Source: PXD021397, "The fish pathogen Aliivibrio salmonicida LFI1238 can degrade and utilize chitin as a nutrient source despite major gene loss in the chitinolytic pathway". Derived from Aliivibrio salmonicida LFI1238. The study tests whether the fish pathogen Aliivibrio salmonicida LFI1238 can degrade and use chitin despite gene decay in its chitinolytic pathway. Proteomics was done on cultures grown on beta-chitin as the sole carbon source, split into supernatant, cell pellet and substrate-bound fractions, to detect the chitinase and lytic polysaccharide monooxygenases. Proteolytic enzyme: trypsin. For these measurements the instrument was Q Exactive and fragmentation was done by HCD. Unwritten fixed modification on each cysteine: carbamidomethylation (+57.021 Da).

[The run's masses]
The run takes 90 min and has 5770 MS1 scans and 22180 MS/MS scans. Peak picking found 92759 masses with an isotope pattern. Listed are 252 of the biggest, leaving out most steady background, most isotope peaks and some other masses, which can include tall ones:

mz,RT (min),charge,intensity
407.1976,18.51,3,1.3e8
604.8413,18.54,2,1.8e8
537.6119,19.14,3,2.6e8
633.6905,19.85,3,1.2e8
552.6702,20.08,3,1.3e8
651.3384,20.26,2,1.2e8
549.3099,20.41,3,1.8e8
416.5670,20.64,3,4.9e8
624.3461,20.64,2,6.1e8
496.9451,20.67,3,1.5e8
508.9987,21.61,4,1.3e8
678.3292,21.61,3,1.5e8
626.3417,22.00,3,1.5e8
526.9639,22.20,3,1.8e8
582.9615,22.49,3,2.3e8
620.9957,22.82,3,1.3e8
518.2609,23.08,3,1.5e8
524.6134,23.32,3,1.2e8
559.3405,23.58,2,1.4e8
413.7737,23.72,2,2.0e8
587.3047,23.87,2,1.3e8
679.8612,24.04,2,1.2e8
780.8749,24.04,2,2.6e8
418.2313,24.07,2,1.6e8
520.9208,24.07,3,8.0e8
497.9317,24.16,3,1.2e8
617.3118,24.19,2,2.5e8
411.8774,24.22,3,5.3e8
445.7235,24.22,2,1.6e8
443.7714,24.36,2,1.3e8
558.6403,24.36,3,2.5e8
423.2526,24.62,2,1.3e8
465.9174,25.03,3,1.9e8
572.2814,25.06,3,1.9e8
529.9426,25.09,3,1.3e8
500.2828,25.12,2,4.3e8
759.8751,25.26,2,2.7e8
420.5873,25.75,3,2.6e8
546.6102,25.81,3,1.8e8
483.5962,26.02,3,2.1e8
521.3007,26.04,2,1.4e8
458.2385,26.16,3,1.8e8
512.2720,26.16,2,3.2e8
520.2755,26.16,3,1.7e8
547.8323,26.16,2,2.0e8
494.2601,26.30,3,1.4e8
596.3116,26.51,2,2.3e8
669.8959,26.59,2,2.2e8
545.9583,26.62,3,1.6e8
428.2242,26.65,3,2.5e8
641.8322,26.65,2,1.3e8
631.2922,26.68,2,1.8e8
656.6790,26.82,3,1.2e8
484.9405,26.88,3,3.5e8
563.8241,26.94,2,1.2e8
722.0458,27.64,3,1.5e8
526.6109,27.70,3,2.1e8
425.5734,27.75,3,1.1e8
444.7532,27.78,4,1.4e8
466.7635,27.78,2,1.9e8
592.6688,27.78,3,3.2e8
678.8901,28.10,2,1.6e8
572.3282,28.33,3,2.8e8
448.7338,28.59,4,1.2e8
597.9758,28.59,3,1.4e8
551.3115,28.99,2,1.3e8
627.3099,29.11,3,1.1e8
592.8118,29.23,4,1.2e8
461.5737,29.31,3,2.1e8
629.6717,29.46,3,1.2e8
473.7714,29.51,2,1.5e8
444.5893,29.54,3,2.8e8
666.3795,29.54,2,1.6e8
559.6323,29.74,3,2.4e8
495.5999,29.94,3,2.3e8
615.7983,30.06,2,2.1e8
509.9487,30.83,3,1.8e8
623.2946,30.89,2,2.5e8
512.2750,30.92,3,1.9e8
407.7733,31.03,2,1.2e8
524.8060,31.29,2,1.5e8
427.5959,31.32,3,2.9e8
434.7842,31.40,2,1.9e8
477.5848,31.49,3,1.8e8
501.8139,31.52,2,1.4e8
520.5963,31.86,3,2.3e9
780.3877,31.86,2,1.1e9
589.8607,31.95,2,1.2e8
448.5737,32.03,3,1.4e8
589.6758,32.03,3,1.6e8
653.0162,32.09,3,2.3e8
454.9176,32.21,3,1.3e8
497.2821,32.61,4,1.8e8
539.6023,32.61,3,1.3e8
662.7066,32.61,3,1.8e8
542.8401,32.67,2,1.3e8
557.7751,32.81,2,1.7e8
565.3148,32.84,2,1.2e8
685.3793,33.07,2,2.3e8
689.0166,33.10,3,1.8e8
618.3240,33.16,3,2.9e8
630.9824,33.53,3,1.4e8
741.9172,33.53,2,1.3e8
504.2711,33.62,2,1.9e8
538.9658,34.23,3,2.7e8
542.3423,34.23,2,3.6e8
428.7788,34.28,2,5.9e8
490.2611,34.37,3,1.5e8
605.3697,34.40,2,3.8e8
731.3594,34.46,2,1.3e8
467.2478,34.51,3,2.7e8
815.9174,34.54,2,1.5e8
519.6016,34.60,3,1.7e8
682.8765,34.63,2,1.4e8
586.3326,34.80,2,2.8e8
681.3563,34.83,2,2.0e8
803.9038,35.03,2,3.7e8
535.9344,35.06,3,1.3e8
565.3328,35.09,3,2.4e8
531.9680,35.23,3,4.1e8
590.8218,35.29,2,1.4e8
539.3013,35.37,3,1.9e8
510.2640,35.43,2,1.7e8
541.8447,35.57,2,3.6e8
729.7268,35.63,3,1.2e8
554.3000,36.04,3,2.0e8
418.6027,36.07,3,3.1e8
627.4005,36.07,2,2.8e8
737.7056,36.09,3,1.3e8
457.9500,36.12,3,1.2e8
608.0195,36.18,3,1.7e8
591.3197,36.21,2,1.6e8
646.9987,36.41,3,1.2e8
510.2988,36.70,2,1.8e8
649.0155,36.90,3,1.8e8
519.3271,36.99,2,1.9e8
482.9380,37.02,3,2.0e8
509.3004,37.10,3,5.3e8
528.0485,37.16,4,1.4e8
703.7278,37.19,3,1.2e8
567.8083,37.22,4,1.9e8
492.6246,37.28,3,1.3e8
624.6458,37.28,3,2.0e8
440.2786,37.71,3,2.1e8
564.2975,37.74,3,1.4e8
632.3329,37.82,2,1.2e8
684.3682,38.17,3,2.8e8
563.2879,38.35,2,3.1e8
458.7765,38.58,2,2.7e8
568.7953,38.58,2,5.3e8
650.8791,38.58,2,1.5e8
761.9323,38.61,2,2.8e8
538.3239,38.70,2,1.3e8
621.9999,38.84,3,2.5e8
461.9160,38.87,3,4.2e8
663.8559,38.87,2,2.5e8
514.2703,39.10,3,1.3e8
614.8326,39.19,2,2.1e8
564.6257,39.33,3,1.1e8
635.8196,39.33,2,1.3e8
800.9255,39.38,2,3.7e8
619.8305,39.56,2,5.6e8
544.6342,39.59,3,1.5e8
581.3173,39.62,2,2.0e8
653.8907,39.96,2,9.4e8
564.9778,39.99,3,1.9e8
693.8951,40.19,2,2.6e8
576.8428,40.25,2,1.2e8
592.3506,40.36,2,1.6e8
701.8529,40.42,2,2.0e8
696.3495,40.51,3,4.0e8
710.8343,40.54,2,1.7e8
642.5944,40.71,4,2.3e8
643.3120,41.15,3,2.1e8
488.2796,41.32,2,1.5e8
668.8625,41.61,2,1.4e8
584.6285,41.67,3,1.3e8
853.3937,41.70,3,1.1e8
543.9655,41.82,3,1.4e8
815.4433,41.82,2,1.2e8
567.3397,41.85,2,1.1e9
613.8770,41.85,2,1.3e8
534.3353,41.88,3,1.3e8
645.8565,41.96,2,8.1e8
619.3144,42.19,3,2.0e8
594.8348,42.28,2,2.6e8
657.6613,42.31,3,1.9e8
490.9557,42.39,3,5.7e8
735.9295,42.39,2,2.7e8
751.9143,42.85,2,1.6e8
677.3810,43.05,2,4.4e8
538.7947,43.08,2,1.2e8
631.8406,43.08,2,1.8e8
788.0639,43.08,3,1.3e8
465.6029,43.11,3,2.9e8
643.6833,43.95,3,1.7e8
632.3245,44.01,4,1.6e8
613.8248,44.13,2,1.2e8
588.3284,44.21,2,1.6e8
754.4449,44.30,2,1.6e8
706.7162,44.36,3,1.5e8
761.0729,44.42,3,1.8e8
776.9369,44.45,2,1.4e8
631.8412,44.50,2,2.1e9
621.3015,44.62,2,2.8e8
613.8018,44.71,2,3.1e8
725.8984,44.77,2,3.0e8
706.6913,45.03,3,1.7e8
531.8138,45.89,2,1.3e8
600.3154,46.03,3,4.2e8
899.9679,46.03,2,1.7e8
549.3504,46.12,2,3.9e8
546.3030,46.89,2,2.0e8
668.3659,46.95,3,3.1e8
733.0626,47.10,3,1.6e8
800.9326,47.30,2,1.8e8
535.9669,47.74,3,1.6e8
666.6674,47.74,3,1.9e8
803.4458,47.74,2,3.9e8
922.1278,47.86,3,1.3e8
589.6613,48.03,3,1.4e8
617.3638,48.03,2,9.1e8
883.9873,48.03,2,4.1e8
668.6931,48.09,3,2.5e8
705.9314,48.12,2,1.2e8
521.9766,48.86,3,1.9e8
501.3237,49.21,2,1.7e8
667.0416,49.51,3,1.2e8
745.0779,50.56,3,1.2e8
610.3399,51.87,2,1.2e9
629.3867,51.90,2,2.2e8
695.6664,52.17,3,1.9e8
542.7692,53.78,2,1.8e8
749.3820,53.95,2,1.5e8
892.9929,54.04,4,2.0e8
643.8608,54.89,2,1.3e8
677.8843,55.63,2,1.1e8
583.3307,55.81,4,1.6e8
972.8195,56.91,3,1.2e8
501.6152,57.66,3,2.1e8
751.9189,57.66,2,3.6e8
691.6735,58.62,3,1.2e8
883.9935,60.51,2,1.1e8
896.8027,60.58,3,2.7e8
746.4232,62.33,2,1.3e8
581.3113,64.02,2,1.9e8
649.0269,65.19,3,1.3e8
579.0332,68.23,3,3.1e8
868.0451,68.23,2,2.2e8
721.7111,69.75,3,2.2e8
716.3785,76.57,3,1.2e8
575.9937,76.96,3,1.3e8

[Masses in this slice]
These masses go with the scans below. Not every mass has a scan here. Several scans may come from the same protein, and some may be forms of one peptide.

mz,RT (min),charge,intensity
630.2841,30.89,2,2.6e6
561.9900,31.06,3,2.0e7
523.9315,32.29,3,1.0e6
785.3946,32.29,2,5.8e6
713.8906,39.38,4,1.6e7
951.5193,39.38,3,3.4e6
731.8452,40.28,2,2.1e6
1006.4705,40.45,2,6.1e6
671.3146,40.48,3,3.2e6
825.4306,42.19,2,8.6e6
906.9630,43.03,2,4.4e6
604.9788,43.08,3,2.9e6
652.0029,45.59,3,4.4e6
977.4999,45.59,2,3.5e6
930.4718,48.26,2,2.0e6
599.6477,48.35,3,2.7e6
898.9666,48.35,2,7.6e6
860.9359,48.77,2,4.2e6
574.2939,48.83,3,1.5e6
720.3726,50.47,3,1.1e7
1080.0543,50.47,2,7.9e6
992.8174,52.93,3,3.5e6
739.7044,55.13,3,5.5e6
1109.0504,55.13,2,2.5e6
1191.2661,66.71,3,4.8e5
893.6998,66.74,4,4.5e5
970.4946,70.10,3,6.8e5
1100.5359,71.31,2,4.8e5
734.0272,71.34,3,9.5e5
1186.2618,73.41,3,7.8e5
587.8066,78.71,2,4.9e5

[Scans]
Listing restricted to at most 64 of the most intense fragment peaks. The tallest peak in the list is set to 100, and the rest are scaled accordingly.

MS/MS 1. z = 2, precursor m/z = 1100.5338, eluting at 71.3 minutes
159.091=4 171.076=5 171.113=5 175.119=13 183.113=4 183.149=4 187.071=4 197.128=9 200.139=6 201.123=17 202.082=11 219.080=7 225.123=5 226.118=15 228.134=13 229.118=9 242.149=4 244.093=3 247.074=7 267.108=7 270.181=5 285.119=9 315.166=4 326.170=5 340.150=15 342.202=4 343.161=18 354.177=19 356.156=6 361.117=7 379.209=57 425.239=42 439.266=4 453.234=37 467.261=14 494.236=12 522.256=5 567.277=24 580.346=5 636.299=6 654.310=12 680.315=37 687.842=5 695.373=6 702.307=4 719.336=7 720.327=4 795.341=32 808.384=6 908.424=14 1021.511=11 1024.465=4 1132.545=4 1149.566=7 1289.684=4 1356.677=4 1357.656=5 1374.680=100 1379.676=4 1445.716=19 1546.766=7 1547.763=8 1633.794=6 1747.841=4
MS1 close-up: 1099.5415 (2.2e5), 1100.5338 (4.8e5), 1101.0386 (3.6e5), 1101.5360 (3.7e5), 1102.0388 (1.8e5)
Possible identities:
  (pyro)-QIDINSTAPQQLIDWDGFR, probability 99%
From: 2',3'-cyclic-nucleotide 2'-phosphodiesterase/3'-nucleotidase (cpdB, B6ELP1)
Peak labels: 1374.680: y11, 379.209: y3, 425.239: a4, 680.315: y5, 453.234: b4, 795.341: y6, 567.277: b5, 1445.716: y12, 354.177: int(PQQ), 343.161: int(DIN), 201.123: int(ID-CO), 226.118: int(PQ), 340.150: b3, 908.424: y7, 467.261: int(PQQL), 175.119: y1, 228.134: int(IN), 654.310: b6, 494.236: y4, 1021.511: y8, 202.082: int(NS), 197.128: a2, 229.118: int(ID), 1547.763: y13+i, 1149.566: y9, 1546.766: y13, 636.299: b6-H2O, 1633.794: y14, 695.373: int(PQQLID), 808.384: b8-H2O, 200.139: int(IN-CO), 687.842: y11^2, 580.346: int(PQQLI), 225.123: b2, 1357.656: y11-NH3, 1747.841: y15, 342.202: int(IDI), 1356.677: y11-H2O, 315.166: int(INS), 1132.545: y9-NH3, 159.091: immonium W, 242.149: int(QL)

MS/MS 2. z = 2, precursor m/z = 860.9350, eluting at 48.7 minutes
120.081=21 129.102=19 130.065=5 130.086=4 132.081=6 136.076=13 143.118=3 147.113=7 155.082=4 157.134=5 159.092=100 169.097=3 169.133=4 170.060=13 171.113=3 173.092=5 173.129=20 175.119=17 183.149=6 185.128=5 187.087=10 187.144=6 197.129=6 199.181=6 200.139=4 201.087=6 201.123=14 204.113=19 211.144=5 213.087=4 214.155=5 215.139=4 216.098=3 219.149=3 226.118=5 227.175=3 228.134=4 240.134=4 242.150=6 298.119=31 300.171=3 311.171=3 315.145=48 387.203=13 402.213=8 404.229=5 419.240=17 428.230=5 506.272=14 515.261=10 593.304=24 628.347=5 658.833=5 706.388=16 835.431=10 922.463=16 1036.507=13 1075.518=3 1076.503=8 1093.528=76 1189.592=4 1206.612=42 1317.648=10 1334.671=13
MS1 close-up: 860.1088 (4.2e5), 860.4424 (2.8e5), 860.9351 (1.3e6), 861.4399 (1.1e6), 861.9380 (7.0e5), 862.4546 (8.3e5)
Possible identities:
  SLWQLGNSEISSPFR, probability 99%
From: Phospholipase A1 (VSAL_I1995, B6EH96)
Peak labels: 159.092: immonium W, 1093.528: y10, 315.145: int(WQ), 1206.612: y11, 593.304: y5, 120.081: immonium F, 173.129: a2, 419.240: y3, 175.119: y1, 922.463: y8, 706.388: y6, 201.123: b2, 506.272: y4, 1334.671: y12, 1036.507: y9, 387.203: b3, 835.431: y7, 1317.648: y12-NH3, 515.261: b4, 402.213: y3-NH3, 1076.503: y10-NH3, 242.150: int(QL), 428.230: int(LWQ), 628.347: b5, 214.155: int(QL-CO), 658.833: y12-H2O^2, 1189.592: y11-NH3, 171.113: int(LG), 143.118: int(LG-CO), 300.171: int(LW), 1075.518: y10-H2O

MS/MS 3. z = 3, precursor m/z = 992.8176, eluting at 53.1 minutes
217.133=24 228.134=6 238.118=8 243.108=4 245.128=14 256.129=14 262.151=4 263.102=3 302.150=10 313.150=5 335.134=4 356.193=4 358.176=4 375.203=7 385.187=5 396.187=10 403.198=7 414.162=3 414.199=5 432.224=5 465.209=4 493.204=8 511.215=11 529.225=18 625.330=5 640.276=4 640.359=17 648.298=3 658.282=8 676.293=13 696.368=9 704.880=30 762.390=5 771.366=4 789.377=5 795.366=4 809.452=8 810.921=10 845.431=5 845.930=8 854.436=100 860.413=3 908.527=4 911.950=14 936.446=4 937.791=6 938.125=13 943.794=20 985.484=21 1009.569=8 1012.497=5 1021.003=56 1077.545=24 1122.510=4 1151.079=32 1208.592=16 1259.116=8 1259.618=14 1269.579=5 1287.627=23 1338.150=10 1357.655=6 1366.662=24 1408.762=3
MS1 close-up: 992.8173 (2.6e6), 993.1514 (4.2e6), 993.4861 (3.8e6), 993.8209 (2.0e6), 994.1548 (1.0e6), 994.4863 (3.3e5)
Possible identities:
  FPGTGTDFIAFDSPDENRTVLASYISR, probability 99%
From: 2',3'-cyclic-nucleotide 2'-phosphodiesterase/3'-nucleotidase (cpdB, B6ELP1)
Peak labels: 854.436: y15^2, 1021.003: y18^2, 1151.079: y20^2, 704.880: y12^2, 1366.662: y25^2, 217.133: a2, 1077.545: y19^2, 1287.627: y23^2, 985.484: y17^2, 943.794: y26^3, 529.225: int(PGTGTD), 640.359: y11^2, 1208.592: y21^2, 245.128: b2, 1259.618: y22^2+i, 256.129: int(PGT), 911.950: y16^2, 676.293: b7, 302.150: b3, 810.921: y14^2, 1338.150: y24^2, 696.368: y6, 845.930: y15-NH3^2, 238.118: int(PGT-H2O), 658.282: b7-H2O, 1259.116: y22^2, 1009.569: y9, 809.452: y7, 403.198: b4, 375.203: a4, 1357.655: y25-H2O^2, 845.431: y15-H2O^2, 313.150: int(PGTG), 414.199: int(PGTGT), 385.187: b4-H2O, 625.330: y5, 1012.497: y18-NH3^2, 762.390: y13^2, 1269.579: b12, 936.446: b9, 908.527: y8, 262.151: y2, 1408.762: y12, 263.102: int(DF), 648.298: a7

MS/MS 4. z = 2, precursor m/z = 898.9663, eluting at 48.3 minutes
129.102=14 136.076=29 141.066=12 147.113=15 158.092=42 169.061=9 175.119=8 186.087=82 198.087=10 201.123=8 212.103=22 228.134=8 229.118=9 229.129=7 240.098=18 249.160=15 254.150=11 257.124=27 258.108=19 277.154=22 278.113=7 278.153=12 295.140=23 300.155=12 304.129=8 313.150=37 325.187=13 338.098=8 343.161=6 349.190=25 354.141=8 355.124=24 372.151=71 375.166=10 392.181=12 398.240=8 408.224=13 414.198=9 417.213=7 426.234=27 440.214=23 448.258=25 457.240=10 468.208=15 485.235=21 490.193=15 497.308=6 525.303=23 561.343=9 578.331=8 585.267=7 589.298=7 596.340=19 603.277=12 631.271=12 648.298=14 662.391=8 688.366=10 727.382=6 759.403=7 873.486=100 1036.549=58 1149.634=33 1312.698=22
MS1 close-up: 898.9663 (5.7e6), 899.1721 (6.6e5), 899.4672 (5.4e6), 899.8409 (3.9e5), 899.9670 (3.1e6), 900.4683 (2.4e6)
Possible identities:
  NAADLYLYPNTLVAMK, probability 99%
From: 2',3'-cyclic-nucleotide 2'-phosphodiesterase/3'-nucleotidase (cpdB, B6ELP1)
Peak labels: 873.486: y8, 186.087: b2, 372.151: b4, 1036.549: y9, 158.092: a2, 313.150: int(PNT), 1149.634: y10, 136.076: immonium Y, 257.124: b3, 426.234: int(PNTL), 448.258: y4, 349.190: y3, 355.124: b4-NH3, 295.140: int(PNT-H2O), 525.303: int(PNTLV), 1312.698: y11, 212.103: int(PN), 277.154: int(LY), 485.235: b5, 596.340: int(PNTLVA), 258.108: int(AAD), 240.098: b3-NH3, 468.208: b5-NH3, 249.160: int(LY-CO), 147.113: y1, 129.102: y1-H2O, 648.298: b6, 278.153: y2, 631.271: b6-NH3, 392.181: int(DLY), 300.155: int(ADL), 375.166: int(YPN), 457.240: a5, 229.118: int(DL), 561.343: y5, 169.061: b2-NH3, 662.391: y6, 201.123: int(DL-CO), 354.141: b4-H2O, 759.403: y7-NH3, 229.129: a3

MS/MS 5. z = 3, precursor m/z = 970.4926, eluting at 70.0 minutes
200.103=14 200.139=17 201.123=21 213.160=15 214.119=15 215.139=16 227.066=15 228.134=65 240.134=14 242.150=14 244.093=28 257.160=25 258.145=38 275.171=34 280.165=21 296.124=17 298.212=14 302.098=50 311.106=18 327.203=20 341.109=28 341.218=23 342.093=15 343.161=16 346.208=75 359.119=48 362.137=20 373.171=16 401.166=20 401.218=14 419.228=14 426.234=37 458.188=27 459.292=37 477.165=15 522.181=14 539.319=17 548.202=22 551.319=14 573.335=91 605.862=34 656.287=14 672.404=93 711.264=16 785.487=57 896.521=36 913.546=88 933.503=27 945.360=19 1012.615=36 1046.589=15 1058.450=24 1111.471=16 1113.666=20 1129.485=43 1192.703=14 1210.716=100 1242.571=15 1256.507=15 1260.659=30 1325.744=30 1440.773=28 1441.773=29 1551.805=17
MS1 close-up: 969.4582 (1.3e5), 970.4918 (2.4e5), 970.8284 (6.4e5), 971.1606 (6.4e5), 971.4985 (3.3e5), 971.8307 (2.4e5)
Possible identities:
  ADDVM(ox)YSFLALVQDDPTVQIVNLAQK, probability 99%
From: 2',3'-cyclic-nucleotide 2'-phosphodiesterase/3'-nucleotidase (cpdB, B6ELP1)
Peak labels: 1210.716: y11, 672.404: y6, 573.335: y5, 913.546: y8, 346.208: y3, 228.134: int(VQ), 785.487: y7, 302.098: b3, 359.119: int(QDD), 1129.485: b10, 258.145: y2-NH3, 426.234: int(PTVQ), 459.292: y4, 896.521: y8-NH3, 1012.615: y9, 275.171: y2, 605.862: y11^2, 1325.744: y12, 1441.773: y13+i, 1440.773: y13, 244.093: int(QD), 458.188: int(VQDD), 257.160: y2-H2O, 1058.450: b9, 341.218: int(LVQ), 548.202: b5, 201.123: int(TV), 401.166: b4, 327.203: int(IVN), 362.137: int(DVM(ox)), 1113.666: y10, 945.360: b8, 311.106: int(M(ox)Y), 1551.805: y14-NH3, 200.139: int(VQ-CO), 539.319: int(PTVQI), 343.161: int(VQD), 1111.471: b10-H2O, 711.264: b6, 373.171: a4, 1242.571: b11, 214.119: int(VN), 213.160: int(LV), 477.165: int(DDVM(ox)), 419.228: int(SFLA), 242.150: int(QI), 298.212: int(LAL), 200.103: int(AQ), 1192.703: y11-H2O

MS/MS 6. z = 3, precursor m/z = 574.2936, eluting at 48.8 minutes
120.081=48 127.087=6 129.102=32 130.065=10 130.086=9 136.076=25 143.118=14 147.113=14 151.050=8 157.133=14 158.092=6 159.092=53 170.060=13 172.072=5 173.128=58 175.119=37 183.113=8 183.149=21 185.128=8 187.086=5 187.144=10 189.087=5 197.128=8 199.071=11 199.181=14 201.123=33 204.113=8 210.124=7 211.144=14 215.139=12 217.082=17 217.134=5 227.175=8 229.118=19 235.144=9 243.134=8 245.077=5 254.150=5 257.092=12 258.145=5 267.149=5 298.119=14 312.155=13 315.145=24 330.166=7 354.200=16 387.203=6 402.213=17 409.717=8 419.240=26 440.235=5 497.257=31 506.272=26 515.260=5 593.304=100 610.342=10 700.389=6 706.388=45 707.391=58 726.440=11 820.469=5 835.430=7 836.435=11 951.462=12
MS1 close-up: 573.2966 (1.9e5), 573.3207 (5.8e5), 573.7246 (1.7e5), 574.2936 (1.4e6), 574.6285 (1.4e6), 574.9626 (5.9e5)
Same neutral mass as scan 2, at another charge and at about the same time. Shared peaks include scan 2's b3, b4, y1, y3, y4, y5, y6 and y7.
Possible identities:
  SLWQLGNSEISSPFR, probability 99%
From: Phospholipase A1 (VSAL_I1995, B6EH96)
Peak labels: 593.304: y5, 173.128: a2, 159.092: immonium W, 120.081: immonium F, 706.388: y6, 175.119: y1, 201.123: b2, 419.240: y3, 506.272: y4, 315.145: int(WQ), 217.082: int(SE), 402.213: y3-NH3, 312.155: int(SEI-H2O), 215.139: int(EI-CO), 199.071: int(SE-H2O), 243.134: int(EI), 183.113: b2-H2O, 210.124: y3^2, 835.430: y7, 330.166: int(SEI), 158.092: y1-NH3, 387.203: b3, 189.087: int(SE-CO), 515.260: b4, 172.072: int(GN)

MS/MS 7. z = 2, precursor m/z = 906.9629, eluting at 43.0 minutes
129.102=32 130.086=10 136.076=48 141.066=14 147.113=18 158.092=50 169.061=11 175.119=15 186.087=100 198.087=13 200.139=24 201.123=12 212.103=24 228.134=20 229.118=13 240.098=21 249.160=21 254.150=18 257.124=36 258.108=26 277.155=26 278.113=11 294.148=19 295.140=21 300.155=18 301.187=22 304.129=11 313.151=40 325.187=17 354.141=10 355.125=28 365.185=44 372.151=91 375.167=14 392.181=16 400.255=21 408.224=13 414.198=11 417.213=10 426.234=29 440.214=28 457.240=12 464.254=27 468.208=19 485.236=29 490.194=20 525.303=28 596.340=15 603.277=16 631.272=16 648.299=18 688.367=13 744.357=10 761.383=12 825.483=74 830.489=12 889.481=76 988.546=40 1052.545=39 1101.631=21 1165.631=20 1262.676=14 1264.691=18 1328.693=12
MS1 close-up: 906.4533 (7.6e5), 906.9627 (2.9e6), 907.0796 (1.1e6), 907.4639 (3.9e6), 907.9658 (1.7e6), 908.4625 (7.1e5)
Relative to scan 4, the neutral mass is about 15.99 Da heavier. Recurring here: that scan's b2, b3, b4, b5, b6 and y1. Moved by the same mass: that scan's y2 to 294.148, y3 to 365.185, y4 to 464.254, y8 to 889.481, y9 to 1052.545.
Possible identities:
  NAADLYLYPNTLVAM(ox)K, probability 99%
From: 2',3'-cyclic-nucleotide 2'-phosphodiesterase/3'-nucleotidase (cpdB, B6ELP1)
Peak labels: 186.087: b2, 372.151: b4, 889.481: y8, 825.483: y8-CH4SO, 158.092: a2, 136.076: immonium Y, 365.185: y3, 313.151: int(PNT), 988.546: y9-CH4SO, 1052.545: y9, 257.124: b3, 129.102: y1-H2O, 426.234: int(PNTL), 485.236: b5, 525.303: int(PNTLV), 355.125: b4-NH3, 464.254: y4, 277.155: int(LY), 258.108: int(AAD), 212.103: int(PN), 301.187: y3-CH4SO, 1101.631: y10-CH4SO, 295.140: int(PNT-H2O), 249.160: int(LY-CO), 400.255: y4-CH4SO, 240.098: b3-NH3, 1165.631: y10, 468.208: b5-NH3, 294.148: y2, 300.155: int(ADL), 147.113: y1, 648.299: b6, 1264.691: y11-CH4SO, 631.272: b6-NH3, 392.181: int(DLY), 596.340: int(PNTLVA), 375.167: int(YPN), 229.118: int(DL), 457.240: a5, 201.123: int(DL-CO), 1328.693: y11, 761.383: b7, 169.061: b2-NH3, 354.141: b4-H2O, 130.086: y1-NH3, 744.357: b7-NH3

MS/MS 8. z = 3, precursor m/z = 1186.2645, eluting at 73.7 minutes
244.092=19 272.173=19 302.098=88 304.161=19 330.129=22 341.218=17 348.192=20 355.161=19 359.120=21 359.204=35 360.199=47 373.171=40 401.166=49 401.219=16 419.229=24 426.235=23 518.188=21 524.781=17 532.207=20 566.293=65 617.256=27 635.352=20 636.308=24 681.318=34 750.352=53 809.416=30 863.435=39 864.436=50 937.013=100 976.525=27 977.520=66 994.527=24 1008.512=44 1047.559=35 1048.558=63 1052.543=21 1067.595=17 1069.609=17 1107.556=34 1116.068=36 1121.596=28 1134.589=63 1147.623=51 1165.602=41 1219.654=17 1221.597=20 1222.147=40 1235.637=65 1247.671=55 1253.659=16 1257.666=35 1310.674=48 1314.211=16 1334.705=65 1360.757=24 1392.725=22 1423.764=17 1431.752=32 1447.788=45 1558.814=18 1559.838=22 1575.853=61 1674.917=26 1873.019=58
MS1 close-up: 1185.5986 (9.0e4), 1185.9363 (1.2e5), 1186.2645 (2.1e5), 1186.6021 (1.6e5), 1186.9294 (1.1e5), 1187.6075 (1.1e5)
Possible identities:
  ADDVMYSFLALVQDDPTVQIVNLAQKDYVER selected as M+1, probability 99%
From: 2',3'-cyclic-nucleotide 2'-phosphodiesterase/3'-nucleotidase (cpdB, B6ELP1)
Peak labels: 937.013: y16^2, 302.098: b3, 1235.637: y10, 1334.705: y11, 566.293: y4, 1575.853: y13, 1873.019: y16, 401.166: b4, 1447.788: y12, 1008.512: y8, 1165.602: y20^2, 373.171: a4, 1222.147: y21^2, 1116.068: y19^2, 1257.666: y22^2, 681.318: y5, 1107.556: y19-NH3^2, 809.416: y6, 1121.596: y9, 1674.917: y14, 994.527: y17^2, 419.229: int(SFLA), 426.235: int(PTVQ), 330.129: int(DDV), 359.120: int(QDD), 532.207: b5, 348.192: int(SFL), 244.092: int(QD), 304.161: y2, 1558.814: y13-NH3, 341.218: int(LVQ), 1314.211: y23^2

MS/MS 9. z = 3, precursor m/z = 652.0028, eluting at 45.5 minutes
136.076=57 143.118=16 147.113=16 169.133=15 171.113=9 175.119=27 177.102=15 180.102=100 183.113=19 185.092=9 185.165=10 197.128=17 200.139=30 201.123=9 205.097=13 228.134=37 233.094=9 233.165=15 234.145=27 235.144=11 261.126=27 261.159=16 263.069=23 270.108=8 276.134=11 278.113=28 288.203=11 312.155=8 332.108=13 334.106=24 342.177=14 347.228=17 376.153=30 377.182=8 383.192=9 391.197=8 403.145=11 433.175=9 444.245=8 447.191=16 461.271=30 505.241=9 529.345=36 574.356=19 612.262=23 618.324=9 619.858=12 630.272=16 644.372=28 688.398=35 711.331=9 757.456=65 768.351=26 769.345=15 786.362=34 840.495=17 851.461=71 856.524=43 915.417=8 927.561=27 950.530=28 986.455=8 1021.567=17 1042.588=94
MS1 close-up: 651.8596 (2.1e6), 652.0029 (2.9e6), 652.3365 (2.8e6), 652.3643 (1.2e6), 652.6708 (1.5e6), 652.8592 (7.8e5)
Possible identities:
  QVATDDVGFAVYNINLSK, probability 99%
From: 2',3'-cyclic-nucleotide 2'-phosphodiesterase/3'-nucleotidase (cpdB, B6ELP1)
Peak labels: 851.461: y7, 136.076: immonium Y, 228.134: b2, 688.398: y6, 786.362: b8, 461.271: y4, 200.139: a2, 950.530: y8, 234.145: y2, 768.351: b8-H2O, 612.262: b6-H2O, 574.356: y5, 1021.567: y9, 347.228: y3, 630.272: b6, 147.113: y1, 342.177: int(NIN), 332.108: int(TDD), 276.134: int(GFA), 403.145: int(ATDD), 383.192: b4-NH3, 711.331: b7-H2O, 505.241: int(YNIN), 391.197: int(YNI), 915.417: b9-H2O, 377.182: int(VYN), 986.455: b10-H2O, 444.245: y4-NH3
Likely also present: IM(ox)DAVIDQLLR/2 at m/z 651.86, with 175.119: y1, 261.126: b2, 288.203: y2, 376.153: b3, 447.191: b4, 529.345: y4, 644.372: y5, 757.456: y6, 856.524: y7, 927.561: y8, 1042.588: y9

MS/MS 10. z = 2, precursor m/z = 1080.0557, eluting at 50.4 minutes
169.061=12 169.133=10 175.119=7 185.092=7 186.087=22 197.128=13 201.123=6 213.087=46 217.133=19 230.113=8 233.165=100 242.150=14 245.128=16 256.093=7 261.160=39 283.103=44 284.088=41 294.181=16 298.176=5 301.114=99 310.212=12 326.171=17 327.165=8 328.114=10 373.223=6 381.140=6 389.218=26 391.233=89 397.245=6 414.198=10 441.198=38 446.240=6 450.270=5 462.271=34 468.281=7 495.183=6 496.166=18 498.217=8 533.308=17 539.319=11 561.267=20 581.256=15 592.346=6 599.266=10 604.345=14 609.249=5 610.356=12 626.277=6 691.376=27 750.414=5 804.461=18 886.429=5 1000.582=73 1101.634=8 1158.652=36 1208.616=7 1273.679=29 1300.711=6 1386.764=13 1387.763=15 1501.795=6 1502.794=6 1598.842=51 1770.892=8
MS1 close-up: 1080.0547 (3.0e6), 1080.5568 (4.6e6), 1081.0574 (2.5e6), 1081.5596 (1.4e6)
Possible identities:
  FIQGDPDLDGTPVLSAAAPFK, probability 99%
From: 2',3'-cyclic-nucleotide 2'-phosphodiesterase/3'-nucleotidase (cpdB, B6ELP1)
Peak labels: 233.165: a2, 301.114: int(QGD), 391.233: y3, 1000.582: y10, 1598.842: y16, 213.087: int(DP), 261.160: b2, 441.198: int(DPDL), 1158.652: y12, 462.271: y4, 1273.679: y13, 691.376: y7, 389.218: b3, 186.087: int(QG), 561.267: b5, 217.133: int(PF-CO), 804.461: y8, 326.171: int(PDL), 533.308: y5, 294.181: y2, 245.128: int(PF), 1387.763: y14+i, 242.150: int(IQ), 604.345: y6, 1386.764: y14, 197.128: int(PV), 310.212: int(PVL), 539.319: int(PVLSAA), 414.198: int(IQGD), 328.114: int(DPD), 169.133: int(PV-CO), 599.266: int(PDLDGT), 1770.892: y18, 230.113: int(SAA), 498.217: int(PDLDG), 1101.634: y11, 468.281: int(PVLSA), 185.092: int(DP-CO), 446.240: b4, 373.223: y3-H2O, 1502.794: y15+i, 201.123: int(LS), 1501.795: y15, 397.245: int(PVLS), 298.176: int(TPV), 886.429: b8

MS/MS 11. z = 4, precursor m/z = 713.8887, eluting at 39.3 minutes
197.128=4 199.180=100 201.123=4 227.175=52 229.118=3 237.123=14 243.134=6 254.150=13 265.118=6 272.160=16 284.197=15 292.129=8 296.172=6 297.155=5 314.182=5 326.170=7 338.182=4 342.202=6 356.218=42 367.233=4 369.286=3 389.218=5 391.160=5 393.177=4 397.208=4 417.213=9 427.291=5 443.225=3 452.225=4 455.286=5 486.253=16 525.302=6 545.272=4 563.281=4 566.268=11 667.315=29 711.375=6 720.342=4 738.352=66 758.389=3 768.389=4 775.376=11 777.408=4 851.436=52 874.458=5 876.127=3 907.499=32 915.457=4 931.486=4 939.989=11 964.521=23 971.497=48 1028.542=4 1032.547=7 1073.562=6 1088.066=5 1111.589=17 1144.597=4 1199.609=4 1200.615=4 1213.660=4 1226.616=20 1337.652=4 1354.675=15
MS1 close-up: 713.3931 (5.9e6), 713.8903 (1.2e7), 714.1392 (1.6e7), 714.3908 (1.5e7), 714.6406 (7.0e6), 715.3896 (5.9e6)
Possible identities:
  IIGLTYQGKPIDAKQDFLIATNNYR, probability 99%
From: 2',3'-cyclic-nucleotide 2'-phosphodiesterase/3'-nucleotidase (cpdB, B6ELP1)
Peak labels: 199.180: a2, 738.352: y6, 227.175: b2, 851.436: y7, 667.315: y5, 964.521: y8, 1226.616: y10, 1111.589: y9, 272.160: int(GLT), 284.197: b3, 1354.675: y11, 237.123: int(TY-CO), 254.150: int(GLT-H2O), 939.989: y16^2, 566.268: y4, 417.213: y7-H2O^2, 292.129: int(YQ), 326.170: int(PID), 1032.547: y18^2, 265.118: int(TY), 525.302: int(PIDAK), 314.182: int(QGK), 391.160: int(QDF), 1088.066: y19-NH3^2, 452.225: y3, 1337.652: y11-NH3, 397.208: int(PIDA), 393.177: int(TYQ), 720.342: y6-H2O, 201.123: int(ID-CO), 777.408: y13^2, 338.182: y2, 229.118: int(ID), 876.127: y23^3, 443.225: int(DAKQ)
Likely also present: ILEVPVGPEM(ox)LGR/2 at m/z 713.39, with 356.218: b3, 455.286: b4, 775.376: y7, 971.497: y9, 1199.609: y11

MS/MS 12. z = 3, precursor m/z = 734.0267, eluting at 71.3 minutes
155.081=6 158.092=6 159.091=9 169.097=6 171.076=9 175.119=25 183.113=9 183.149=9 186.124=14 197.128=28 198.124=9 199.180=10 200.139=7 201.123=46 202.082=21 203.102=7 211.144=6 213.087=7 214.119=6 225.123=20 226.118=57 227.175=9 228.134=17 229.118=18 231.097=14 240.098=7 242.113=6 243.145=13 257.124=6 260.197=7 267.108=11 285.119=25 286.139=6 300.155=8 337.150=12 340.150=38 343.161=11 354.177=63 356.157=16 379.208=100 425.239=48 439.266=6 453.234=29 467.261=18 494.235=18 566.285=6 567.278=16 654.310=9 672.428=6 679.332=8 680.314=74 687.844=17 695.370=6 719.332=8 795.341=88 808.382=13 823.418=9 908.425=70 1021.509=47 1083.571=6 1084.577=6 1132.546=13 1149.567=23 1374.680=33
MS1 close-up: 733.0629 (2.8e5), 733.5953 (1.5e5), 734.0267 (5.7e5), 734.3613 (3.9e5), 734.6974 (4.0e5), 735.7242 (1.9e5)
The same neutral mass as scan 1, at another charge and at about the same time. The peaks in common include that scan's y4, y5, y6, y7, y8, y9, y11 and y11^2.
Possible identities:
  (pyro)-QIDINSTAPQQLIDWDGFR, probability 99%
From: 2',3'-cyclic-nucleotide 2'-phosphodiesterase/3'-nucleotidase (cpdB, B6ELP1)
Peak labels: 379.208: y3, 795.341: y6, 680.314: y5, 908.425: y7, 354.177: int(PQQ), 226.118: int(PQ), 425.239: a4, 1021.509: y8, 201.123: int(ID-CO), 340.150: b3, 1374.680: y11, 453.234: b4, 197.128: a2, 175.119: y1, 1149.567: y9, 202.082: int(NS), 225.123: b2, 467.261: int(PQQL), 494.235: y4, 229.118: int(ID), 687.844: y11^2, 228.134: int(IN), 567.278: b5, 1132.546: y9-NH3, 808.382: b8-H2O, 343.161: int(DIN), 199.180: int(LI-CO), 654.310: b6, 198.124: int(PQ-CO), 159.091: immonium W, 227.175: int(LI), 679.332: y11-NH3^2, 200.139: int(IN-CO), 158.092: y1-NH3, 169.097: int(AP), 257.124: int(QQ), 695.370: int(PQQLID), 566.285: y9-H2O^2

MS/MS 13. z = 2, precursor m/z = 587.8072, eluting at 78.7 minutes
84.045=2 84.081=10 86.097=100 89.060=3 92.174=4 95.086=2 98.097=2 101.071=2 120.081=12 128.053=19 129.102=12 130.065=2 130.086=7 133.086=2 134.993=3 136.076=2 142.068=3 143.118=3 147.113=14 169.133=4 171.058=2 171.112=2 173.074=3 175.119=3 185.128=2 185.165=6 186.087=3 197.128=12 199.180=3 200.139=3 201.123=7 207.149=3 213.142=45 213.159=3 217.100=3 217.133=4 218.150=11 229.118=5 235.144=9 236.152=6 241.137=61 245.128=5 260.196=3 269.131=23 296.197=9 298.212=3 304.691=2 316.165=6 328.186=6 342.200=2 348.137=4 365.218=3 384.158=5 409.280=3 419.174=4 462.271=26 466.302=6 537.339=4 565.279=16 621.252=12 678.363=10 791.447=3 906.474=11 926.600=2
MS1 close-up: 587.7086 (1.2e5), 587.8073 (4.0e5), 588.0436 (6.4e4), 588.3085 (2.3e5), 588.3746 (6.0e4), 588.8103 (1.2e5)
Possible identities: unknown

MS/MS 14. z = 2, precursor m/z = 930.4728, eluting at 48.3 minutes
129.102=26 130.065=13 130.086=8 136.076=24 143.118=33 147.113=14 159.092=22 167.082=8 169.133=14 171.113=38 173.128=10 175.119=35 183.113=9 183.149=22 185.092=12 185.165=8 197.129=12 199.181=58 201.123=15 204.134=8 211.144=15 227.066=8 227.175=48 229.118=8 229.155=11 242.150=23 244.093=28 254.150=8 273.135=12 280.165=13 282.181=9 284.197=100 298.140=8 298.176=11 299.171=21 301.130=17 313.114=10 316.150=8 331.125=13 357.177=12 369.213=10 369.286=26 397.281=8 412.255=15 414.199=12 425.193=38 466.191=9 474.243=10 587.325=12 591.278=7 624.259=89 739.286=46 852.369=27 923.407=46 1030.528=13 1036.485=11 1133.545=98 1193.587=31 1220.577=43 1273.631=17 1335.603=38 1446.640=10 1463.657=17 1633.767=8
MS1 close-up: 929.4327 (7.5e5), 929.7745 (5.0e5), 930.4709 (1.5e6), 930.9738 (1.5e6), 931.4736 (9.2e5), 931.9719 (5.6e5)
Possible identities:
  ASLDSIGWSLQDIGNQR, probability 90%
From: Lipoprotein (VSAL_I2093, B6EI40)
Peak labels: 175.119: y1, 159.092: immonium W, 1273.631: b12, 1030.528: b10, 587.325: y5, 474.243: y4, 254.150: b3-H2O

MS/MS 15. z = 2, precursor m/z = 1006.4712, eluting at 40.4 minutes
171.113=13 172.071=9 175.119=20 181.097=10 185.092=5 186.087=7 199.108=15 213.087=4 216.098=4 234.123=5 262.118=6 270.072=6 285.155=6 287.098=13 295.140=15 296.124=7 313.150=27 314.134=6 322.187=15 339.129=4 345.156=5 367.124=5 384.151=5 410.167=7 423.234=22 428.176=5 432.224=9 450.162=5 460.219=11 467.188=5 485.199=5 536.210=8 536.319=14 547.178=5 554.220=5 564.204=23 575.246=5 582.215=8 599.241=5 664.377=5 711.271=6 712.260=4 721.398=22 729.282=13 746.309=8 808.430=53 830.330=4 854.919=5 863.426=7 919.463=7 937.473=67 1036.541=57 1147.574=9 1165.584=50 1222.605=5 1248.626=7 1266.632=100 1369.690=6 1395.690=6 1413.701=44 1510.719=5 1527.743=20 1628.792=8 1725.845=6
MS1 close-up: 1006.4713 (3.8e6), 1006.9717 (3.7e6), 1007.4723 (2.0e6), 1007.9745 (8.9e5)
Possible identities:
  GNDPTNFTEVESGQLTFR, probability 99%
From: 2',3'-cyclic-nucleotide 2'-phosphodiesterase/3'-nucleotidase (cpdB, B6ELP1)
Peak labels: 1266.632: y11, 937.473: y8, 1036.541: y9, 808.430: y7, 1165.584: y10, 1413.701: y12, 313.150: int(PTN), 721.398: y6, 423.234: y3, 1527.743: y13, 175.119: y1, 295.140: int(PTN-H2O), 322.187: y2, 199.108: int(PT), 536.319: y4, 287.098: b3, 729.282: b7-NH3, 171.113: int(PT-CO), 460.219: int(PTNF), 181.097: int(PT-H2O), 1147.574: y10-H2O, 172.071: b2, 582.215: b6-NH3, 746.309: b7, 1628.792: y14, 919.463: y8-H2O, 186.087: int(GQ), 296.124: int(DPT-H2O), 1248.626: y11-H2O, 863.426: y15^2, 262.118: int(NF), 1395.690: y12-H2O, 314.134: int(DPT), 270.072: b3-NH3, 1725.845: y15, 664.377: y5, 428.176: int(NDPT), 485.199: b5, 384.151: b4, 467.188: b5-H2O, 599.241: b6, 234.123: int(NF-CO), 1510.719: y13-NH3, 367.124: b4-NH3, 185.092: int(DP-CO), 854.919: y15-NH3^2, 216.098: int(TN), 213.087: int(DP), 830.330: b8-NH3

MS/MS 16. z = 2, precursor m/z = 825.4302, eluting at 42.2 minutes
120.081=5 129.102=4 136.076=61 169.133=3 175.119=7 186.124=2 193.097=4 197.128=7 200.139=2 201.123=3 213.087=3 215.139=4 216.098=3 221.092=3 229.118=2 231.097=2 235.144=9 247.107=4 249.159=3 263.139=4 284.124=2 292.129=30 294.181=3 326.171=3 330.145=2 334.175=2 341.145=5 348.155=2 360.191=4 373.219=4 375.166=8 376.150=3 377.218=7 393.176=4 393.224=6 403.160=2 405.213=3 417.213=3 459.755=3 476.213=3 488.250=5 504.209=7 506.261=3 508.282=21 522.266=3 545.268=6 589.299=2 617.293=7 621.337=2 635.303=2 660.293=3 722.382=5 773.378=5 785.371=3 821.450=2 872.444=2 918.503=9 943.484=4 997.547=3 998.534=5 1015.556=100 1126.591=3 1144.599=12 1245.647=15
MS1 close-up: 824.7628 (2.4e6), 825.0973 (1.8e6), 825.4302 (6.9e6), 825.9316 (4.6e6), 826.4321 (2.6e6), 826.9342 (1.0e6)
Possible identities:
  AGYLTEPPVTVEAFR, probability 99%
From: Uncharacterized protein (VSAL_p840_32, B6ET03)
Peak labels: 1015.556: y9, 136.076: immonium Y, 292.129: b3, 508.282: y9^2, 1245.647: y11, 1144.599: y10, 918.503: y8, 175.119: y1, 197.128: int(PV), 617.293: b6-H2O, 377.218: a4, 393.224: y3, 722.382: y6, 998.534: y9-NH3, 488.250: b5-H2O, 120.081: immonium F, 215.139: int(LT), 193.097: int(GY-CO), 213.087: int(TE-H2O), 169.133: int(PV-CO), 221.092: int(GY), 405.213: b4, 506.261: b5, 522.266: y4, 459.755: y8^2, 294.181: int(PPV), 1126.591: y10-H2O, 201.123: int(VT), 997.547: y9-H2O, 231.097: int(TE), 229.118: int(VE), 348.155: int(EAF), 821.450: y7, 621.337: y5, 635.303: b6, 330.145: int(EAF-H2O), 334.175: int(GYL)

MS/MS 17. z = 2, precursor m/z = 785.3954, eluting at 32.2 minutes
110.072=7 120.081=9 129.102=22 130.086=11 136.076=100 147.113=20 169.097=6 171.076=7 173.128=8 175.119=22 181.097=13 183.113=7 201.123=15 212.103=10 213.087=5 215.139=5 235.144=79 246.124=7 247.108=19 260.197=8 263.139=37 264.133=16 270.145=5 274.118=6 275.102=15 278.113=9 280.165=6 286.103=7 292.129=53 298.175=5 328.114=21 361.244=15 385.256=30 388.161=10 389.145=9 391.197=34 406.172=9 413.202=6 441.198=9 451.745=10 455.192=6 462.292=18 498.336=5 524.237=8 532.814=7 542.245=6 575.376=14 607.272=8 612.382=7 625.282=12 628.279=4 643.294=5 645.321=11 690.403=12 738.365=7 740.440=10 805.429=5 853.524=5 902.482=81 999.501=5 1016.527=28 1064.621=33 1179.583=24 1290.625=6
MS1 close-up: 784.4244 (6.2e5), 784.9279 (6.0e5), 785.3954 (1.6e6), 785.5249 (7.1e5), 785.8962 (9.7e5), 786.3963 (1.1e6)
Possible identities:
  VYQYNPDDLTTIK, probability 99%
From: CENP-V/GFA domain-containing protein (VSAL_I1511, B6EL96)
Peak labels: 136.076: immonium Y, 902.482: y8, 235.144: a2, 292.129: int(YQ), 263.139: b2, 391.197: b3, 1016.527: y9, 1179.583: y10, 129.102: y1-H2O, 328.114: int(PDD), 147.113: y1, 462.292: y4, 264.133: int(YQ-CO), 361.244: y3, 575.376: y5, 690.403: y6, 645.321: y11-H2O^2, 130.086: y1-NH3, 451.745: y8^2, 212.103: int(NP), 441.198: int(PDDL), 278.113: int(YN), 406.172: int(QYN), 260.197: y2, 1290.625: y11-NH3, 542.245: int(PDDLT), 455.192: int(YQY), 805.429: y7, 999.501: y9-NH3, 215.139: int(LT), 213.087: int(PD), 643.294: int(PDDLTT)

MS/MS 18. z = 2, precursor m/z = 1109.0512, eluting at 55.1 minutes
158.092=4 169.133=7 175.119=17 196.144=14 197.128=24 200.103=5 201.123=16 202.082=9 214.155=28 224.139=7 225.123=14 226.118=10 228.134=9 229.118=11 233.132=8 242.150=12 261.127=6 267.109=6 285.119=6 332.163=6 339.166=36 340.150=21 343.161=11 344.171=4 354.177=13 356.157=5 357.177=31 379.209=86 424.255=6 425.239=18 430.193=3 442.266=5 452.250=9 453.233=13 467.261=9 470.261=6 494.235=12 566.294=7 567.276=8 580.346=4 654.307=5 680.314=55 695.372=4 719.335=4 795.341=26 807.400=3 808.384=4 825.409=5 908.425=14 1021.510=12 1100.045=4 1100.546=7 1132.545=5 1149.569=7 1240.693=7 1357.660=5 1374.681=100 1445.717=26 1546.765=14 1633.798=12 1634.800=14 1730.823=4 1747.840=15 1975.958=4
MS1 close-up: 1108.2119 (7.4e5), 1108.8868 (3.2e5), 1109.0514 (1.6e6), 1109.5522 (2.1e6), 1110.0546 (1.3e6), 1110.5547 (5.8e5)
Against scan 12, the neutral mass is about 17.03 Da heavier. Shared peaks include that scan's y3, y4, y5, y6, y7, y8, y9 and y11. Shifted by that mass: that scan's b2 to 242.150, b3 to 357.177, b4 to 470.261.
Possible identities:
  QIDINSTAPQQLIDWDGFR, probability 99%
From: 2',3'-cyclic-nucleotide 2'-phosphodiesterase/3'-nucleotidase (cpdB, B6ELP1)
Peak labels: 1374.681: y11, 379.209: y3, 680.314: y5, 339.166: b3-H2O, 357.177: b3, 214.155: a2, 795.341: y6, 1445.717: y12, 340.150: b3-NH3, 175.119: y1, 201.123: int(ID-CO), 1747.840: y15, 225.123: b2-NH3, 908.425: y7, 1634.800: y14+i, 1546.765: y13, 453.233: b4-NH3, 354.177: int(PQQ), 242.150: b2, 1021.510: y8, 1633.798: y14, 494.235: y4, 343.161: int(DIN), 229.118: int(ID), 226.118: int(PQ), 228.134: int(IN), 452.250: b4-H2O, 467.261: int(PQQL), 202.082: int(NS), 567.276: b5-NH3, 224.139: b2-H2O, 566.294: b5-H2O, 1149.569: y9, 1100.546: prec-NH3^2, 470.261: b4, 1357.660: y11-NH3, 1132.545: y9-NH3, 825.409: b8-H2O, 442.266: a4, 654.307: b6-NH3, 158.092: y1-NH3, 1975.958: y17, 695.372: int(PQQLID), 1100.045: prec-H2O^2, 1730.823: y15-NH3, 580.346: int(PQQLI), 430.193: int(DINS)

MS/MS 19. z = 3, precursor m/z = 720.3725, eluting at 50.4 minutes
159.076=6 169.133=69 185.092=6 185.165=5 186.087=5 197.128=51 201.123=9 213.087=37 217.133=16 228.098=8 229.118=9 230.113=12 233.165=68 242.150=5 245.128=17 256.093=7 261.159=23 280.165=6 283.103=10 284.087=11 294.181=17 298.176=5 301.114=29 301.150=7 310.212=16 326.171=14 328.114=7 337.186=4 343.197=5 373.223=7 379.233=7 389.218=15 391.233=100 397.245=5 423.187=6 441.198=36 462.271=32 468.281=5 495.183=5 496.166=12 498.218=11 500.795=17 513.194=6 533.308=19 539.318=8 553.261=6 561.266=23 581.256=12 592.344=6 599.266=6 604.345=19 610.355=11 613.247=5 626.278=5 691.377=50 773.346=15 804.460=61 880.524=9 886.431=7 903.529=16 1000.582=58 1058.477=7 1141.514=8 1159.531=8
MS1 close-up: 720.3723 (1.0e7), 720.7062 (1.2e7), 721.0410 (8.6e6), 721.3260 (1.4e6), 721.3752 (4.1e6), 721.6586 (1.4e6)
Same neutral mass as scan 10, at another charge and at about the same time. The peaks in common include scan 10's y2, y3, y4, y5, y6, y7, y8 and y10.
Possible identities:
  FIQGDPDLDGTPVLSAAAPFK, probability 99%
From: 2',3'-cyclic-nucleotide 2'-phosphodiesterase/3'-nucleotidase (cpdB, B6ELP1)
Peak labels: 391.233: y3, 169.133: int(PV-CO), 233.165: a2, 804.460: y8, 1000.582: y10, 197.128: int(PV), 691.377: y7, 213.087: int(DP), 441.198: int(DPDL), 462.271: y4, 301.114: int(QGD), 261.159: b2, 561.266: b5, 533.308: y5, 604.345: y6, 245.128: int(PF), 500.795: y10^2, 294.181: y2, 217.133: int(PF-CO), 310.212: int(PVL), 903.529: y9, 389.218: b3, 773.346: b7, 326.171: int(PDL), 230.113: int(SAA), 498.218: int(PDLDG), 229.118: int(DL), 201.123: int(LS), 1141.514: b11-H2O, 1159.531: b11, 539.318: int(PVLSAA), 328.114: int(DPD), 886.431: b8, 373.223: y3-H2O, 301.150: int(SAAA), 1058.477: b10, 185.092: int(DP-CO), 159.076: int(GT), 280.165: int(TPV-H2O), 599.266: int(PDLDGT), 242.150: int(IQ), 468.281: int(PVLSA), 186.087: int(QG), 397.245: int(PVLS), 298.176: int(TPV), 343.197: int(LSAA), 337.186: y7-H2O^2

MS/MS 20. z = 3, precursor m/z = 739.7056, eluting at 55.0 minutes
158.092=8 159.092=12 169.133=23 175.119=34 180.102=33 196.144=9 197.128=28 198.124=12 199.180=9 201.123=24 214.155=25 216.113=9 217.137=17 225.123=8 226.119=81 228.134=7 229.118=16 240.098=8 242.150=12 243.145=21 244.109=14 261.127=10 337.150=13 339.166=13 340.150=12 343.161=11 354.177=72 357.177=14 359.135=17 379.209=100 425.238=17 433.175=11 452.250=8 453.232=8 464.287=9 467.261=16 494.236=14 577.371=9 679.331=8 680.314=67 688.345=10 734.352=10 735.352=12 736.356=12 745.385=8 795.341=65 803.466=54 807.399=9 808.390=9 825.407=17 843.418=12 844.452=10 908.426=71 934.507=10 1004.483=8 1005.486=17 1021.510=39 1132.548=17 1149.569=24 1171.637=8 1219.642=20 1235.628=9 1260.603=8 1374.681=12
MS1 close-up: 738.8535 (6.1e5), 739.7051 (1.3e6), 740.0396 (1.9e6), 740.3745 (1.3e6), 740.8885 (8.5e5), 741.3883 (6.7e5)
The same neutral mass as scan 18, in a different charge state and at about the same time. Recurring here: scan 18's y3, y4, y5, y6, y7, y8, y9 and y11.
Possible identities:
  QIDINSTAPQQLIDWDGFR, probability 99%
From: 2',3'-cyclic-nucleotide 2'-phosphodiesterase/3'-nucleotidase (cpdB, B6ELP1)
Peak labels: 379.209: y3, 226.119: int(PQ), 354.177: int(PQQ), 908.426: y7, 680.314: y5, 795.341: y6, 1021.510: y8, 175.119: y1, 214.155: a2, 201.123: int(ID-CO), 1149.569: y9, 1132.548: y9-NH3, 825.407: b8-H2O, 359.135: int(WDG), 467.261: int(PQQL), 229.118: int(ID), 357.177: b3, 494.236: y4, 339.166: b3-H2O, 1374.681: y11, 159.092: immonium W, 242.150: b2, 198.124: int(PQ-CO), 340.150: b3-NH3, 843.418: b8, 343.161: int(DIN), 808.390: y14-H2O^2, 1260.603: y10-NH3, 1004.483: y8-NH3, 453.232: b4-NH3, 679.331: y11-NH3^2, 225.123: b2-NH3, 452.250: b4-H2O, 158.092: y1-NH3, 228.134: int(IN)

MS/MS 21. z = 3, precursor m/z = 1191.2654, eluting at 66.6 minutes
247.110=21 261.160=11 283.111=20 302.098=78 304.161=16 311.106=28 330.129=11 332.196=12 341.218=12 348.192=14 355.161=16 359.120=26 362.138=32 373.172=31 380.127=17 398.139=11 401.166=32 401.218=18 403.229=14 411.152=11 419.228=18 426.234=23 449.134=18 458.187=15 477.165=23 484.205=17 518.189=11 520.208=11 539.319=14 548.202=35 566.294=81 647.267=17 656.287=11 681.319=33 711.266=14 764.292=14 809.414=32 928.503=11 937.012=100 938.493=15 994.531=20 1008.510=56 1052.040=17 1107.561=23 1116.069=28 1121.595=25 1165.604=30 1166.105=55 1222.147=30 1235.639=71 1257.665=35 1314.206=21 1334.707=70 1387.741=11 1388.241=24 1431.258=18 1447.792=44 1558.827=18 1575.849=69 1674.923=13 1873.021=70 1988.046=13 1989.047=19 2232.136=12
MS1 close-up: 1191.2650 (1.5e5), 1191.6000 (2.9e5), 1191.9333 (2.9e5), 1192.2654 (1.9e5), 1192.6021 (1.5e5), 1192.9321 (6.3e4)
Against scan 5, this peptide measures about 662.32 Da heavier. Shared peaks include scan 5's b3, b4, b5 and b6. Shifted by that mass: that scan's y3 to 1008.510 (y8 here), y4 to 1121.595 (y9 here), y5 to 1235.639 (y10 here), y6 to 1334.707 (y11 here), y7 to 1447.792 (y12 here).
Possible identities:
  ADDVM(ox)YSFLALVQDDPTVQIVNLAQKDYVER, probability 99%
From: 2',3'-cyclic-nucleotide 2'-phosphodiesterase/3'-nucleotidase (cpdB, B6ELP1)
Peak labels: 937.012: y16^2, 566.294: y4, 302.098: b3, 1235.639: y10, 1334.707: y11, 1873.021: y16, 1575.849: y13, 1008.510: y8, 1166.105: y20^2+i, 1447.792: y12, 548.202: b5, 1257.665: y22^2, 681.319: y5, 362.138: int(DVM(ox)), 401.166: b4, 809.414: y6, 373.172: a4, 1222.147: y21^2, 1165.604: y20^2, 311.106: int(M(ox)Y), 1116.069: y19^2, 359.120: int(QDD), 1121.595: y9, 1388.241: y24^2+i, 426.234: int(PTVQ), 1107.561: y19-NH3^2, 477.165: int(DDVM(ox)), 247.110: int(VM(ox)), 1314.206: y23^2, 994.531: y17^2, 283.111: int(M(ox)Y-CO), 1989.047: y17+i, 1558.827: y13-NH3, 419.228: int(SFLA), 1431.258: y25^2, 647.267: b6-CH4SO, 380.127: int(M(ox)YS-H2O), 1052.040: y18^2, 484.205: b5-CH4SO, 304.161: y2, 458.187: int(VQDD), 711.266: b6, 403.229: y3, 348.192: int(SFL), 539.319: int(PTVQI), 1674.923: y14, 1988.046: y17, 332.196: int(FLA), 341.218: int(LVQ), 1387.741: y24^2, 330.129: int(DDV), 928.503: y16-NH3^2, 520.208: a5, 398.139: int(M(ox)YS), 261.160: int(FL)

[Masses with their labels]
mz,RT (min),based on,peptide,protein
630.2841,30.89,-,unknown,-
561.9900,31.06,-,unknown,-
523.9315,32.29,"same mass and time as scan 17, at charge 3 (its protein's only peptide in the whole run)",VYQYNPDDLTTIK,CENP-V/GFA domain-containing protein (B6EL96) (rests on one peptide)
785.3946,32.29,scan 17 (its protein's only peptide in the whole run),VYQYNPDDLTTIK,CENP-V/GFA domain-containing protein (B6EL96) (rests on one peptide)
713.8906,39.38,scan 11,IIGLTYQGKPIDAKQDFLIATNNYR,cpdB
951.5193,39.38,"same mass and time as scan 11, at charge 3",IIGLTYQGKPIDAKQDFLIATNNYR,cpdB
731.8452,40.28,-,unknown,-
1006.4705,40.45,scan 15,GNDPTNFTEVESGQLTFR,cpdB
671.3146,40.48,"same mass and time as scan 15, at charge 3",GNDPTNFTEVESGQLTFR,cpdB
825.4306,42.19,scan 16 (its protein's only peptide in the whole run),AGYLTEPPVTVEAFR,Uncharacterized protein (B6ET03) (rests on one peptide)
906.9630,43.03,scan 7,NAADLYLYPNTLVAM(ox)K,cpdB
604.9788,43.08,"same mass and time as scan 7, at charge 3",NAADLYLYPNTLVAM(ox)K,cpdB
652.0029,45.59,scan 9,QVATDDVGFAVYNINLSK,cpdB
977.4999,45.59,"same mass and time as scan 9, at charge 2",QVATDDVGFAVYNINLSK,cpdB
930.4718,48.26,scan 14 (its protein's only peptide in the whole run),ASLDSIGWSLQDIGNQR,Lipoprotein (B6EI40) (rests on one peptide)
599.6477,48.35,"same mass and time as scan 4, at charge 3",NAADLYLYPNTLVAMK,cpdB
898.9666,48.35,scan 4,NAADLYLYPNTLVAMK,cpdB
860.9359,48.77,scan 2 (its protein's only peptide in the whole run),SLWQLGNSEISSPFR,Phospholipase A1 (B6EH96) (rests on one peptide)
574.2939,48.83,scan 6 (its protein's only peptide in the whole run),SLWQLGNSEISSPFR,Phospholipase A1 (B6EH96) (rests on one peptide)
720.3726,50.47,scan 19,FIQGDPDLDGTPVLSAAAPFK,cpdB
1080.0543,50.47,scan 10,FIQGDPDLDGTPVLSAAAPFK,cpdB
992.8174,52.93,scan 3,FPGTGTDFIAFDSPDENRTVLASYISR,cpdB
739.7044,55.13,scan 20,QIDINSTAPQQLIDWDGFR,cpdB
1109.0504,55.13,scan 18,QIDINSTAPQQLIDWDGFR,cpdB
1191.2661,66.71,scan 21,ADDVM(ox)YSFLALVQDDPTVQIVNLAQKDYVER,cpdB
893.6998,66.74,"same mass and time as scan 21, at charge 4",ADDVM(ox)YSFLALVQDDPTVQIVNLAQKDYVER,cpdB
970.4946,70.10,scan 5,ADDVM(ox)YSFLALVQDDPTVQIVNLAQK,cpdB
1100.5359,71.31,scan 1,(pyro)-QIDINSTAPQQLIDWDGFR,cpdB
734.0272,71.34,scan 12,(pyro)-QIDINSTAPQQLIDWDGFR,cpdB
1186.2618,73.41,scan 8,ADDVMYSFLALVQDDPTVQIVNLAQKDYVER selected as M+1,cpdB
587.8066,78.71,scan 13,unknown,-

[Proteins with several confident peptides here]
- Scans 1, 3, 4, 5, 7, 8, 9, 10, 11, 12, 15, 18, 19, 20 and 21: 9 peptides of 2',3'-cyclic-nucleotide 2'-phosphodiesterase/3'-nucleotidase (cpdB, B6ELP1). These scans cover residues 372-423, 428-461, 480-498, 534-558, 564-590 and 643-660 of its 660 residues.